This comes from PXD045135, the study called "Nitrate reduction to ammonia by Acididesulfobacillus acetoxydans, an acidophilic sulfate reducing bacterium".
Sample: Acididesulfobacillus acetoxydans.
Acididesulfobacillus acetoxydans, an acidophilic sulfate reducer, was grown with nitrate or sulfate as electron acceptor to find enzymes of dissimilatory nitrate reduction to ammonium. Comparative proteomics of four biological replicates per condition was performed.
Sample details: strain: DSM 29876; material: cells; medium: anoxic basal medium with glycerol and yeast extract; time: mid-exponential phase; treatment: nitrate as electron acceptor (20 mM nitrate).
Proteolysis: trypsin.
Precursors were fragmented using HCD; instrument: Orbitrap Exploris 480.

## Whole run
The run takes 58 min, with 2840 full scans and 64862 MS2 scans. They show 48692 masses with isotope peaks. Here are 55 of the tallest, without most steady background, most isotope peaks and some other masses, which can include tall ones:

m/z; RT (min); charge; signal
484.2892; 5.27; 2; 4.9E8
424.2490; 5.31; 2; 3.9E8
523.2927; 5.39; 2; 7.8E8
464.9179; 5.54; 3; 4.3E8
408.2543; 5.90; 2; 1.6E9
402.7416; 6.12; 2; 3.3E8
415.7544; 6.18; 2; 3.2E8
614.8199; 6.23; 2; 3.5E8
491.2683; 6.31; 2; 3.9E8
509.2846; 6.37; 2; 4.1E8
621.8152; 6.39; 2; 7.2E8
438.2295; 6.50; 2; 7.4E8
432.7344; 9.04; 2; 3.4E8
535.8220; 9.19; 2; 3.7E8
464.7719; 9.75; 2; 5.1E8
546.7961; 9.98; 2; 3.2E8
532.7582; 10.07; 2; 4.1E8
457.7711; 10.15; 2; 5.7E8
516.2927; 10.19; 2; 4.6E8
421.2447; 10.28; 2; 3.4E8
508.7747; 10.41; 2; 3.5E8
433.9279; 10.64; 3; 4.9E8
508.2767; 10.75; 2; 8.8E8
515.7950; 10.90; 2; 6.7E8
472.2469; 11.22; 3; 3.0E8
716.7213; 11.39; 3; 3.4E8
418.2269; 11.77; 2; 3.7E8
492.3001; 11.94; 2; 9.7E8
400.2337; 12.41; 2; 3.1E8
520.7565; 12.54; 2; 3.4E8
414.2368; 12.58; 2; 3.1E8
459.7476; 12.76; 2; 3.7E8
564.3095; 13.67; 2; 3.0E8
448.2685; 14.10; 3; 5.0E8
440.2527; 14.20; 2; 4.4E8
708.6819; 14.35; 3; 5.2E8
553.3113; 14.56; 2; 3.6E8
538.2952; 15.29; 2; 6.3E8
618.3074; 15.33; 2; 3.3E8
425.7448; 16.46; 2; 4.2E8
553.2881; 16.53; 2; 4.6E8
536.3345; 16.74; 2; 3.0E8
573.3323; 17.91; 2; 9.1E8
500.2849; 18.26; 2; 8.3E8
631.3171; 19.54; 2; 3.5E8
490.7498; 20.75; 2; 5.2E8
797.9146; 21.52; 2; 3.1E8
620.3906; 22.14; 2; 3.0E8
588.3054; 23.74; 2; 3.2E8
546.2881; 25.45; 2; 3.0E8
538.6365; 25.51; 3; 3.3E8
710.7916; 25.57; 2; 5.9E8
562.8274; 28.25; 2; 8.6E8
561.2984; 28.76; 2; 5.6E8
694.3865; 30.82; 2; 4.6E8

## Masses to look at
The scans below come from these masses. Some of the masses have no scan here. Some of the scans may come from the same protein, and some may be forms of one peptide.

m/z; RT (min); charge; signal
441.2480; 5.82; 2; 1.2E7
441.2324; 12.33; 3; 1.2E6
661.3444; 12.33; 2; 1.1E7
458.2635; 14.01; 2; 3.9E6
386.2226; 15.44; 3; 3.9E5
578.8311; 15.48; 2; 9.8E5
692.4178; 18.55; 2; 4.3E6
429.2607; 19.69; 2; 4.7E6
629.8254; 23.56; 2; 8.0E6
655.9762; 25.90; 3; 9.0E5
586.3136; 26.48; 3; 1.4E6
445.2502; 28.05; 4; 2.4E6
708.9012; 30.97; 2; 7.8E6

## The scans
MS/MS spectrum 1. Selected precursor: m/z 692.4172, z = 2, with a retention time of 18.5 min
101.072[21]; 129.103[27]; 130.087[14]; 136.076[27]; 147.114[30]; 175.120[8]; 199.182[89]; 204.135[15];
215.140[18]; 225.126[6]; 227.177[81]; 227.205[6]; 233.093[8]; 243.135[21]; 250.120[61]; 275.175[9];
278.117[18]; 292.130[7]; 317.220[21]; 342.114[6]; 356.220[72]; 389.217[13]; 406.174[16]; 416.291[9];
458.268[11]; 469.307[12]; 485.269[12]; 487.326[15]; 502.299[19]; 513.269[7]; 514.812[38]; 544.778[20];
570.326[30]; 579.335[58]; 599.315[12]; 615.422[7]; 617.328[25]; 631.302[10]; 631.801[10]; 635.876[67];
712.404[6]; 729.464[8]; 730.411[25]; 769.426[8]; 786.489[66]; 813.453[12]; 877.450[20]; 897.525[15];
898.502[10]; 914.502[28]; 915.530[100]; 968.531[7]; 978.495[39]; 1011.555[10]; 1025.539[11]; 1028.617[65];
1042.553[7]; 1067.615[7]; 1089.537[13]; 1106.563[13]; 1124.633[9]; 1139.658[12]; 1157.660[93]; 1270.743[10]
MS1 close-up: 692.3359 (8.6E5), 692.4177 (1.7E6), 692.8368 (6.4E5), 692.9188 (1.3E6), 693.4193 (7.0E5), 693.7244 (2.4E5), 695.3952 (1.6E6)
Peak assignments:
147.114 → y1
317.220 → y3
416.291 → y4
487.326 → y5
615.422 → y6
729.464 → y7
786.489 → y8
915.530 → y9
458.268 → y9++
1028.617 → y10
514.812 → y10++
1157.660 → y11
579.335 → y11++
1270.743 → y12
635.876 → y12++
227.177 → b2
356.220 → b3
469.307 → b4
1067.615 → b10
1124.633 → b11
129.103 → y1-H2O
130.087 → y1-NH3
897.525 → y9-H2O
898.502 → y9-NH3
1139.658 → y11-H2O
570.326 → y11-H2O++
199.182 → a2
215.140 → internal LE-CO
225.126 → internal LE-H2O
243.135 → internal LE
Match: ILEIEGNKAVGIK
How sure: confident, 99%
Source protein: 3-hydroxyacyl-[acyl-carrier-protein] dehydratase FabZ (fabZ, A0A8S0WKZ2)
Probable second peptide in the scan: NYQTM(ox)LDLNAGK (2+), giving y2 204.135, y3 275.175, b2 278.117, y4 389.217, b3 406.174, y5 502.299, y6 617.328, y7 730.411, y8 877.450, y9 978.495, y10 1106.563

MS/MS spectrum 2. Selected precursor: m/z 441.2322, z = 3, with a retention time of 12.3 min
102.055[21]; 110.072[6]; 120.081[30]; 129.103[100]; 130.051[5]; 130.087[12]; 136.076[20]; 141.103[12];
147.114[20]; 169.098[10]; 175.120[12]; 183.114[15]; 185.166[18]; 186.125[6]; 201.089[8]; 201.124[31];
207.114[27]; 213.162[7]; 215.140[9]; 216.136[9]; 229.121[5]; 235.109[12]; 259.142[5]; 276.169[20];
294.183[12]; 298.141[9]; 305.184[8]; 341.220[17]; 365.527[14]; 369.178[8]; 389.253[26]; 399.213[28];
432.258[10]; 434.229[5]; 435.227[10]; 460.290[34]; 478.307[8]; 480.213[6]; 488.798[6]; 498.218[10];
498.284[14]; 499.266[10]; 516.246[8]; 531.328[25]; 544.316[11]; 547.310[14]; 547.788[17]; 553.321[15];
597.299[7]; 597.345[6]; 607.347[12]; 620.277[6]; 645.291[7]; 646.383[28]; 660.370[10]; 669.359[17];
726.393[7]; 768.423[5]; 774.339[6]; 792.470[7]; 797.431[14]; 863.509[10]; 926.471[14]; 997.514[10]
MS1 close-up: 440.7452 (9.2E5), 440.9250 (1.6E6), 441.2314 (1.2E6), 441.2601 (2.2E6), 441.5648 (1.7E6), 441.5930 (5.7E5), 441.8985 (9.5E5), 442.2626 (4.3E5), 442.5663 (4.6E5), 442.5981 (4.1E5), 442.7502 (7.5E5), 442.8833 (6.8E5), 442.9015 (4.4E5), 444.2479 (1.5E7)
Peak assignments:
175.120 → y1
276.169 → y2
389.253 → y3
460.290 → y4
531.328 → y5
660.370 → y6
259.142 → y2-NH3
186.125 → y3-H2O++
369.178 → b3-NH3
516.246 → b4-NH3
645.291 → b5-NH3
774.339 → b6-NH3
435.227 → p-H2O+++
102.055 → imm(E)
120.081 → imm(F)
Match: QEKFEEAAITR
How sure: confident, 99%
Source protein: UvrB/UvrC protein (DEACI_0690, A0A8S0WW49)
Probable second peptide in the scan: SKELAGKEALFK (3+), giving y1 147.114, b2 216.136, y2 294.183, y4 478.307, y5 607.347, y7 792.470, y8 863.509

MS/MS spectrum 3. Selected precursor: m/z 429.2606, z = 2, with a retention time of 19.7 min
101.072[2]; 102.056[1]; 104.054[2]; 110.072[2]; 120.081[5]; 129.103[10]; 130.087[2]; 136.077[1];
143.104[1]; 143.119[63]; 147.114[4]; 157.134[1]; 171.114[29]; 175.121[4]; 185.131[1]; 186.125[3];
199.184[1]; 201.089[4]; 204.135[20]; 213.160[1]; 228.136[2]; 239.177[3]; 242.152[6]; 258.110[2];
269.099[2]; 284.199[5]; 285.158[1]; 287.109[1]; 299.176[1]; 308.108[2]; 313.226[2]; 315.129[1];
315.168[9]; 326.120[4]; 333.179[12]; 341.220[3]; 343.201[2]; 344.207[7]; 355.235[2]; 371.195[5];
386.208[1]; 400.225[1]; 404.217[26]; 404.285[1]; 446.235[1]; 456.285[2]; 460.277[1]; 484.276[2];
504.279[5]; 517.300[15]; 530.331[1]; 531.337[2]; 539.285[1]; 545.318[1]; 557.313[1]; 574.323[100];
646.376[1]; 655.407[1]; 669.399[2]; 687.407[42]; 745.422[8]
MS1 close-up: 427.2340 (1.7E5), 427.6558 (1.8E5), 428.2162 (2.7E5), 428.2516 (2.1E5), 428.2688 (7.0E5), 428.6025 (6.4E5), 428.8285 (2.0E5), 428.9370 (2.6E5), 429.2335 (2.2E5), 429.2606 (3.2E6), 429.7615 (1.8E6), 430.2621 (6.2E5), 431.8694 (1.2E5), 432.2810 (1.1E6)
Peak assignments:
147.114 → y1
204.135 → y2
333.179 → y3
404.217 → y4
517.300 → y5
574.323 → y6
687.407 → y7
344.207 → y7++
171.114 → b2
284.199 → b3
341.220 → b4
129.103 → y1-H2O
130.087 → y1-NH3
186.125 → y2-H2O
315.168 → y3-H2O
386.208 → y4-H2O
669.399 → y7-H2O
143.119 → a2
313.226 → a4
157.134 → internal IA-CO
185.131 → internal IA
201.089 → internal AE
242.152 → internal GIA
258.110 → internal AEG
355.235 → internal IGIA
371.195 → internal GIAE
102.056 → imm(E)
Match: GLIGIAEGK
How sure: confident, 99%
Source protein: 3-hydroxyacyl-[acyl-carrier-protein] dehydratase FabZ (fabZ, A0A8S0WKZ2)

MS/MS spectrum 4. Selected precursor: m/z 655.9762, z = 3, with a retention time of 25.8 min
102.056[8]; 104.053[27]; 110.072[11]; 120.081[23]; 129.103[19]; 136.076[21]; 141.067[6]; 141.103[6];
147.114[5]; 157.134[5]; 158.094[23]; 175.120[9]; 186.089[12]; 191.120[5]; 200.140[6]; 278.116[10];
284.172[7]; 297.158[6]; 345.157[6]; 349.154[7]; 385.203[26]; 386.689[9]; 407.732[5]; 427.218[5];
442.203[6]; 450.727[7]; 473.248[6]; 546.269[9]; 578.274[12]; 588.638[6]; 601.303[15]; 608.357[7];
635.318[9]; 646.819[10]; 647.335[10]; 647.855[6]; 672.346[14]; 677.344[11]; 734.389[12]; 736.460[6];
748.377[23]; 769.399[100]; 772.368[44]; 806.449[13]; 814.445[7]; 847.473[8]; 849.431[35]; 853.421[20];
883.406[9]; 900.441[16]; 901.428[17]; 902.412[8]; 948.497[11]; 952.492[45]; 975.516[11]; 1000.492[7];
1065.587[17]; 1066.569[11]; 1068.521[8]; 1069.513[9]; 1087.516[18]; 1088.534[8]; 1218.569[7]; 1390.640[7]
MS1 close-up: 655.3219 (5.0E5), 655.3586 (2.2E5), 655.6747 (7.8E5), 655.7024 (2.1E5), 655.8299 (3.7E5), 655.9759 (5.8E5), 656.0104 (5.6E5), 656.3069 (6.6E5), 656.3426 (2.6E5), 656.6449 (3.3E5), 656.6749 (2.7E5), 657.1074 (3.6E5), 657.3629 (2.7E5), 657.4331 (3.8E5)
Peak assignments:
147.114 → y1
284.172 → y2
546.269 → y4
772.368 → y6
386.689 → y6++
1000.492 → y8
1087.516 → y9
1218.569 → y10
1390.640 → y12
186.089 → b2
349.154 → b3
748.377 → b7
129.103 → y1-H2O
883.406 → y7-H2O
442.203 → y7-H2O++
1069.513 → y9-H2O
158.094 → a2
102.056 → imm(E)
104.053 → imm(M)
110.072 → imm(H)
120.081 → imm(F)
136.076 → imm(Y)
Match: NAYNITAMSVEPEDFHK
How sure: confident, 99%
Source protein: L-threonine 3-dehydrogenase, mitochondrial (DEACI_1360, A0A8S0XVZ4)
Probable second peptide in the scan: AFPEHSLAVIMPAQSNPR (3+), giving y1 175.120, y4 473.248, y6 672.346, y7 769.399, b8 853.421, y8 900.441, b9 952.492, b10 1065.587

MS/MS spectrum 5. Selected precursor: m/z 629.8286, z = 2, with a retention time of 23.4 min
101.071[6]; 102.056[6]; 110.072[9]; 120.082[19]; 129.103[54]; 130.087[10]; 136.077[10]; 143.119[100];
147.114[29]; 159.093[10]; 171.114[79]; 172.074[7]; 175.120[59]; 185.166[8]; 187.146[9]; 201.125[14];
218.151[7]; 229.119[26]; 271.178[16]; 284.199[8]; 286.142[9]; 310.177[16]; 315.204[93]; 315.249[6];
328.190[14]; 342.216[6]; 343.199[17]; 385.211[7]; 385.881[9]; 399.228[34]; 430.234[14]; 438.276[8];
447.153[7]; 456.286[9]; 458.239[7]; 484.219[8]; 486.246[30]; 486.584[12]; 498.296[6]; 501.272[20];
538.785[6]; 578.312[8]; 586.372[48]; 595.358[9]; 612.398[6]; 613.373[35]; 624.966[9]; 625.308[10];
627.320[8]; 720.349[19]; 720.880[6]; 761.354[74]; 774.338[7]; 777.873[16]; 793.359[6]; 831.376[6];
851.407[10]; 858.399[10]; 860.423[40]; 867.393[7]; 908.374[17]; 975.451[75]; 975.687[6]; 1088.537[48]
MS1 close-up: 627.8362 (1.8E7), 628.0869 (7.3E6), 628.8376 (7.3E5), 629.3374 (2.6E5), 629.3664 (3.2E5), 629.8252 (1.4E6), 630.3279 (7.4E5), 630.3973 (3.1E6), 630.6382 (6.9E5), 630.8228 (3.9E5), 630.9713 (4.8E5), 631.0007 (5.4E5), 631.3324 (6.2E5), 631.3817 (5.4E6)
Peak assignments:
147.114 → y1
218.151 → y2
315.204 → y3
430.234 → y4
501.272 → y5
761.354 → y7
860.423 → y8
975.451 → y9
1088.537 → y10
171.114 → b2
284.199 → b3
399.228 → b4
498.296 → b5
129.103 → y1-H2O
130.087 → y1-NH3
201.125 → y2-NH3
143.119 → a2
229.119 → internal ID
328.190 → internal VID
102.056 → imm(E)
Match: AVIDVMEADPAK
How sure: confident, 99%
Source protein: L-threonine 3-dehydrogenase, mitochondrial (DEACI_1360, A0A8S0XVZ4)

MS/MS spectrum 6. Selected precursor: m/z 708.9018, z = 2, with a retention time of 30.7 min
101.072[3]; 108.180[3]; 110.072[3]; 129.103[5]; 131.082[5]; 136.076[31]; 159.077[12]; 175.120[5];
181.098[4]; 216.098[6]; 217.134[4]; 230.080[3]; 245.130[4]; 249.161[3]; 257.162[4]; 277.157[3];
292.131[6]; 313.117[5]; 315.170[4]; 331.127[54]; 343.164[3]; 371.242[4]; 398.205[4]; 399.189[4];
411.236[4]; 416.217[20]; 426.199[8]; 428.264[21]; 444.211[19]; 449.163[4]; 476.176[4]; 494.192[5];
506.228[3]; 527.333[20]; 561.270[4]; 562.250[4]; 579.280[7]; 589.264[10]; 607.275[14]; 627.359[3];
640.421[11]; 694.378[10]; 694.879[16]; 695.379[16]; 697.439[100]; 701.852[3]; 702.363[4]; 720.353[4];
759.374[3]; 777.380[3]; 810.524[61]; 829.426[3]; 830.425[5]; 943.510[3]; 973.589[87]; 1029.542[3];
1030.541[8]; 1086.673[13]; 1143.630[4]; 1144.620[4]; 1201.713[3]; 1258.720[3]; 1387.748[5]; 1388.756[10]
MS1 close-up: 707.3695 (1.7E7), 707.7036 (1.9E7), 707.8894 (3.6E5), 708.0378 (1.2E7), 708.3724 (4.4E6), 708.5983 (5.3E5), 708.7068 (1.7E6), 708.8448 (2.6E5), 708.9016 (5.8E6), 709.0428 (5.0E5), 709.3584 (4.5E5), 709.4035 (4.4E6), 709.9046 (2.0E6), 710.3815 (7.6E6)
Peak assignments:
175.120 → y1
371.242 → y3
428.264 → y4
527.333 → y5
640.421 → y6
697.439 → y7
810.524 → y8
973.589 → y9
1086.673 → y10
1258.720 → y12
159.077 → b2
216.098 → b3
331.127 → b4
444.211 → b5
607.275 → b6
777.380 → b8
257.162 → y2-NH3
411.236 → y4-NH3
313.117 → b4-H2O
426.199 → b5-H2O
589.264 → b6-H2O
759.374 → b8-H2O
131.082 → a2
416.217 → a5
579.280 → a6
230.080 → internal GGD
249.161 → internal IY-CO
277.157 → internal IY
343.164 → internal GGDI
136.076 → imm(Y)
Match: TGGDIYIGIVGPVR
How sure: confident, 99%
Source protein: Stage IV sporulation protein A (DEACI_2607, A0A8S0Y3G1)

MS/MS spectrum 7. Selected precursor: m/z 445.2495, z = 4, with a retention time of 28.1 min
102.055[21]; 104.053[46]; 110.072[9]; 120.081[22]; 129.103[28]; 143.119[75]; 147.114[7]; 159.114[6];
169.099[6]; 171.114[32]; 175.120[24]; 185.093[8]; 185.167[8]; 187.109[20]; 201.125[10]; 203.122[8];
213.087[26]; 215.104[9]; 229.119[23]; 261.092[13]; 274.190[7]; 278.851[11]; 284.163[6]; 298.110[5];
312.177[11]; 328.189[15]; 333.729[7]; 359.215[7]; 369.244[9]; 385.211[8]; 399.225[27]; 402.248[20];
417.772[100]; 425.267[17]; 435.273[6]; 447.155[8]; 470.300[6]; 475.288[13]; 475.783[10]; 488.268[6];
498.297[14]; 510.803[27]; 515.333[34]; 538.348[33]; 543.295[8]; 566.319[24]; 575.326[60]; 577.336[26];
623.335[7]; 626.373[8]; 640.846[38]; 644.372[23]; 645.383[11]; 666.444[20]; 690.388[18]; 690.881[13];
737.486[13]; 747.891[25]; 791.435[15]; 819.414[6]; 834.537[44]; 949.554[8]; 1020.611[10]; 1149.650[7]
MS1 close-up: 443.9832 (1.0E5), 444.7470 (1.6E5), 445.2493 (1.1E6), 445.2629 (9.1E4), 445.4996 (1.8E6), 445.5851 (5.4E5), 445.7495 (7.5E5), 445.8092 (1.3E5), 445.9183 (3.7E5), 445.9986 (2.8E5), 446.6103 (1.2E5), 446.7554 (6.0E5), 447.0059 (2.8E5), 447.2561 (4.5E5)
Relative to scan 5, this peptide measures about 519.33 Da heavier. Shared peaks include that scan's b2, b4 and b5. Moved by the same mass: that scan's y1 to 666.444 (y5 here), y2 to 737.486 (y6 here), y3 to 834.537 (y7 here), y4 to 949.554 (y8 here), y5 to 1020.611 (y9 here).
Peak assignments:
175.120 → y1
312.177 → y2
425.267 → y3
538.348 → y4
666.444 → y5
333.729 → y5++
737.486 → y6
369.244 → y6++
834.537 → y7
417.772 → y7++
278.851 → y7+++
949.554 → y8
475.288 → y8++
1020.611 → y9
510.803 → y9++
1149.650 → y10
575.326 → y10++
640.846 → y11++
690.388 → y12++
747.891 → y13++
171.114 → b2
399.225 → b4
498.297 → b5
566.319 → y10-H2O++
143.119 → a2
470.300 → a5
169.099 → internal PA
185.093 → internal DP-CO
187.109 → internal DV-CO
201.125 → internal ID-CO
213.087 → internal DP
215.104 → internal DV
229.119 → internal ID
261.092 → internal ME
328.189 → internal VID
447.155 → internal MEAD
102.055 → imm(E)
104.053 → imm(M)
110.072 → imm(H)
Match: AVIDVMEADPAKLIHR
How sure: confident, 99%
Source protein: L-threonine 3-dehydrogenase, mitochondrial (DEACI_1360, A0A8S0XVZ4)
Probable second peptide in the scan: MKVPSFELQVR (3+), giving y2 274.190, b3 359.215, y3 402.248, y4 515.333, b5 543.295, y5 644.372, b7 819.414

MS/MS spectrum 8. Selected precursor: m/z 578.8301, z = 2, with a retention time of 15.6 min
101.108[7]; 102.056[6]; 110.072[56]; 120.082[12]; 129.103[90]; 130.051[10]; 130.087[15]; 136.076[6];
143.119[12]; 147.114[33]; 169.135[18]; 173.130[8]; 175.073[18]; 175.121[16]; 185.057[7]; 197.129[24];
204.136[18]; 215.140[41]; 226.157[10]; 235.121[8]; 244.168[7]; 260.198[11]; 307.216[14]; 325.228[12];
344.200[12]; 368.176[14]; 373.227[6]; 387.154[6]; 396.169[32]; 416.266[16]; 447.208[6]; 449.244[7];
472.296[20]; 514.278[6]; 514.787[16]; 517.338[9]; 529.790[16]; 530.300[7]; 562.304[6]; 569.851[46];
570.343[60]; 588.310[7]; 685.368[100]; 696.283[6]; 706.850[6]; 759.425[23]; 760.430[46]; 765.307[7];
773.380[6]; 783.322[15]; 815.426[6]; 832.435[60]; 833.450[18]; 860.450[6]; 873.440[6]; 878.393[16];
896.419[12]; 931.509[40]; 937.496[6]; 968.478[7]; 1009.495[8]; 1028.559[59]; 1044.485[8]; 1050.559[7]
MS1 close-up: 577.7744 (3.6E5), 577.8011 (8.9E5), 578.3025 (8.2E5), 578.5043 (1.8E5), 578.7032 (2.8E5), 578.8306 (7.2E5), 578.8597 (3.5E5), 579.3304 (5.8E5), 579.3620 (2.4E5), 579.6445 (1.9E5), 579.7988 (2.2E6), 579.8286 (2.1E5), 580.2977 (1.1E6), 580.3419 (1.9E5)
Peak assignments:
175.121 → y1
416.266 → y3
588.310 → y5
685.368 → y6
832.435 → y7
931.509 → y8
1028.559 → y9
514.787 → y9++
226.157 → b2
325.228 → b3
472.296 → b4
307.216 → b3-H2O
101.108 → a1
344.200 → internal PVF
120.082 → imm(F)
Match: KPVFPGDQLR
How sure: confident, 99%
Source protein: 3-hydroxyacyl-[acyl-carrier-protein] dehydratase FabZ (fabZ, A0A8S0WKZ2)

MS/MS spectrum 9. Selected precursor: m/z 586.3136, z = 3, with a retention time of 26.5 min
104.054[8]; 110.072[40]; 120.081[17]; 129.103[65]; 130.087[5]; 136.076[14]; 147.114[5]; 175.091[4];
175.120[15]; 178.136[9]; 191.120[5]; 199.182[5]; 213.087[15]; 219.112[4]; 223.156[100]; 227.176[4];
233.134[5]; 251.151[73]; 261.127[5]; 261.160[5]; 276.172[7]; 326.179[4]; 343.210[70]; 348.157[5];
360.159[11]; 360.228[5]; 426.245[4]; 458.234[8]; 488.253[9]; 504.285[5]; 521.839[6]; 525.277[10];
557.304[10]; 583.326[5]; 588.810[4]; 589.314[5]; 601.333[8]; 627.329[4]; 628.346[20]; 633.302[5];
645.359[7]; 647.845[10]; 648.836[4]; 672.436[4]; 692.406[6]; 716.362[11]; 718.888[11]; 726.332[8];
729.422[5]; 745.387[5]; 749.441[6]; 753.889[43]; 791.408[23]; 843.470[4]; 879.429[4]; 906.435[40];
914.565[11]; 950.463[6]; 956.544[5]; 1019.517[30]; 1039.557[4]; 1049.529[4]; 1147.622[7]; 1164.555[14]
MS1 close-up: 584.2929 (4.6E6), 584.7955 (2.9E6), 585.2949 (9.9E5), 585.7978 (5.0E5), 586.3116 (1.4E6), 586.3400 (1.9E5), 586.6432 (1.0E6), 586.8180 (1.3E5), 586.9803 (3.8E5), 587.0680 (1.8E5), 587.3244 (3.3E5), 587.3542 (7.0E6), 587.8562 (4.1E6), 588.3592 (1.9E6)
Peak assignments:
175.120 → y1
343.210 → y3
458.234 → y4
557.304 → y5
628.346 → y6
791.408 → y7
906.435 → y8
1019.517 → y9
1147.622 → y10
647.845 → y11++
753.889 → y13++
251.151 → b2
426.245 → b7++
326.179 → y3-NH3
223.156 → a2
213.087 → internal PD
276.172 → internal FK
360.159 → internal PDF
488.253 → internal PDFK
504.285 → internal DFKL
601.333 → internal PDFKL
716.362 → internal PDFKLD
110.072 → imm(H)
120.081 → imm(F)
136.076 → imm(Y)
Match: HIPDFKLDYAVDPAR
How sure: probable, 90%
Source protein: L-threonine 3-dehydrogenase, mitochondrial (DEACI_1360, A0A8S0XVZ4)

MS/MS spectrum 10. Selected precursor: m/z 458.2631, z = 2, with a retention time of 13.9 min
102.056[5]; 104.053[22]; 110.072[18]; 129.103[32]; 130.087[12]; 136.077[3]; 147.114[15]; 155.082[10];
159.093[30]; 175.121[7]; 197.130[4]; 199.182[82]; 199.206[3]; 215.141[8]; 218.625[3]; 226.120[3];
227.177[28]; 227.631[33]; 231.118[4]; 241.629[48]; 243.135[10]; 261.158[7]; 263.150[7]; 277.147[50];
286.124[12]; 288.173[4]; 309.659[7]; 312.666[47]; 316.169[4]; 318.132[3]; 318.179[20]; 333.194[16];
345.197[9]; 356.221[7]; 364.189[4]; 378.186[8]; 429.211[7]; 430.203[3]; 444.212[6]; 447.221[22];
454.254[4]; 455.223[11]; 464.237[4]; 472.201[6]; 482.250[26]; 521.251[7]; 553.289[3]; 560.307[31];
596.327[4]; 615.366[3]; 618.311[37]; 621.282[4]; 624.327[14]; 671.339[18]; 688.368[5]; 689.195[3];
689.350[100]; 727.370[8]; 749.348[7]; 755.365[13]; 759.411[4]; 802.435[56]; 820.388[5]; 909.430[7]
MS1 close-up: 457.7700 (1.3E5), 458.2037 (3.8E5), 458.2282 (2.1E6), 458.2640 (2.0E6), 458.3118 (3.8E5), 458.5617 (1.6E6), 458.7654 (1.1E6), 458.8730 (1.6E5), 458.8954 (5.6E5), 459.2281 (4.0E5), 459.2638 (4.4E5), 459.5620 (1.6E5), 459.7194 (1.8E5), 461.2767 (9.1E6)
Relative to scan 1, the neutral mass is about 468.31 Da lighter. Recurring here: scan 1's b2, b3 and y1. Shifted by that mass: that scan's y7 to 261.158 (y2 here), y8 to 318.179 (y3 here), y9 to 447.221 (y4 here), y10 to 560.307 (y5 here), y11 to 689.350 (y6 here).
Peak assignments:
147.114 → y1
261.158 → y2
318.179 → y3
447.221 → y4
560.307 → y5
689.350 → y6
802.435 → y7
227.177 → b2
356.221 → b3
129.103 → y1-H2O
130.087 → y1-NH3
429.211 → y4-H2O
671.339 → y6-H2O
199.182 → a2
215.141 → internal LE-CO
243.135 → internal LE
102.056 → imm(E)
Match: ILEIEGNK
How sure: confident, 99%
Source protein: 3-hydroxyacyl-[acyl-carrier-protein] dehydratase FabZ (fabZ, A0A8S0WKZ2)
Probable second peptide in the scan: RTSHAAMPGMWK (3+), giving y2 333.194, y3 464.237, b4 482.250, b5 553.289, y5 618.311, b6 624.327, y6 749.348, b7 755.365, y7 820.388

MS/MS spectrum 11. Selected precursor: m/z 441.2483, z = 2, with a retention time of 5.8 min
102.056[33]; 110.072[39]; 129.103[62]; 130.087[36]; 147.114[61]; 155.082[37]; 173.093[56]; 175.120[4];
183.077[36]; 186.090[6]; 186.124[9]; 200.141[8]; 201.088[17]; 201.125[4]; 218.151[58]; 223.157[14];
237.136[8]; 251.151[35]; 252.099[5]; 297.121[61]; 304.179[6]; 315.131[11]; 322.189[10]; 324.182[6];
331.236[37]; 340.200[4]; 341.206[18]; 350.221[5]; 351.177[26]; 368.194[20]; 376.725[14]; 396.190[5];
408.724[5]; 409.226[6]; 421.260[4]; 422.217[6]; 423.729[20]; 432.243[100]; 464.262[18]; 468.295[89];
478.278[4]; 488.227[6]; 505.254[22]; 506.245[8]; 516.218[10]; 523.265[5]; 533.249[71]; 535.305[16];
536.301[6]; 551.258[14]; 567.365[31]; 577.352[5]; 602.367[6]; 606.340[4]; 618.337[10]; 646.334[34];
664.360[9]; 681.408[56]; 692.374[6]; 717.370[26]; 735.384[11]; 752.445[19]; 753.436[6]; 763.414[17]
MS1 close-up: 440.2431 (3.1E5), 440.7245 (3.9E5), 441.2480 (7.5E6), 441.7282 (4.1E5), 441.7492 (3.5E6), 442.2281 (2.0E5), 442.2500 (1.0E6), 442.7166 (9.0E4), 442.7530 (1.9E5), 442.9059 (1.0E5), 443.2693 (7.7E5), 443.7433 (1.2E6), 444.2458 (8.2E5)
Peak assignments:
147.114 → y1
218.151 → y2
331.236 → y3
468.295 → y4
567.365 → y5
681.408 → y6
341.206 → y6++
752.445 → y7
376.725 → y7++
201.088 → b2
315.131 → b3
551.258 → b5
735.384 → b7
368.194 → b7++
129.103 → y1-H2O
130.087 → y1-NH3
200.141 → y2-H2O
201.125 → y2-NH3
183.077 → b2-H2O
297.121 → b3-H2O
396.190 → b4-H2O
533.249 → b5-H2O
646.334 → b6-H2O
717.370 → b7-H2O
102.056 → a1
173.093 → a2
523.265 → a5
432.243 → p-H2O++
186.090 → internal AN
223.157 → internal HI-CO
237.136 → internal VH
251.151 → internal HI
322.189 → internal HIA
350.221 → internal VHI
351.177 → internal NVH
421.260 → internal VHIA
422.217 → internal ANVH
464.262 → internal NVHI
110.072 → imm(H)
Match: EANVHIAK
How sure: confident, 99%
Source protein: UvrB/UvrC protein (DEACI_0690, A0A8S0WW49)

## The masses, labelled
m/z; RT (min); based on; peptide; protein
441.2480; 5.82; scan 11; EANVHIAK; UvrB/UvrC protein (A0A8S0WW49)
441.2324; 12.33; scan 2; QEKFEEAAITR; UvrB/UvrC protein (A0A8S0WW49)
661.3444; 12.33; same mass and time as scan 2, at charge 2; QEKFEEAAITR; UvrB/UvrC protein (A0A8S0WW49)
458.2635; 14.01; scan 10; ILEIEGNK; fabZ
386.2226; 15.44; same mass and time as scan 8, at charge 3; KPVFPGDQLR; fabZ
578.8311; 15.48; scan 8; KPVFPGDQLR; fabZ
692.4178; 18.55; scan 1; ILEIEGNKAVGIK; fabZ
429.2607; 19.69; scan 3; GLIGIAEGK; fabZ
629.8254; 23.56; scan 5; AVIDVMEADPAK; L-threonine 3-dehydrogenase, mitochondrial (A0A8S0XVZ4)
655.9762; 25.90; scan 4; NAYNITAMSVEPEDFHK; L-threonine 3-dehydrogenase, mitochondrial (A0A8S0XVZ4)
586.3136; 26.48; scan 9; HIPDFKLDYAVDPAR; L-threonine 3-dehydrogenase, mitochondrial (A0A8S0XVZ4)
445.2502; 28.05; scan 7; AVIDVMEADPAKLIHR; L-threonine 3-dehydrogenase, mitochondrial (A0A8S0XVZ4)
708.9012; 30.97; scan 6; TGGDIYIGIVGPVR; Stage IV sporulation protein A (A0A8S0Y3G1)

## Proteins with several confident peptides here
- Scans 1, 3, 8 and 10: 4 peptides of 3-hydroxyacyl-[acyl-carrier-protein] dehydratase FabZ (fabZ, A0A8S0WKZ2). These scans cover residues 23-35, 94-103 and 113-121 of its 147 residues.
- Scans 2 and 11: 2 peptides of UvrB/UvrC protein (DEACI_0690, A0A8S0WW49). These scans cover residues 10-17 and 144-154 of its 166 residues.
- Scans 4, 5, 7 and 9: 4 peptides of L-threonine 3-dehydrogenase, mitochondrial (DEACI_1360, A0A8S0XVZ4). These scans cover residues 221-253 and 258-272 of its 319 residues.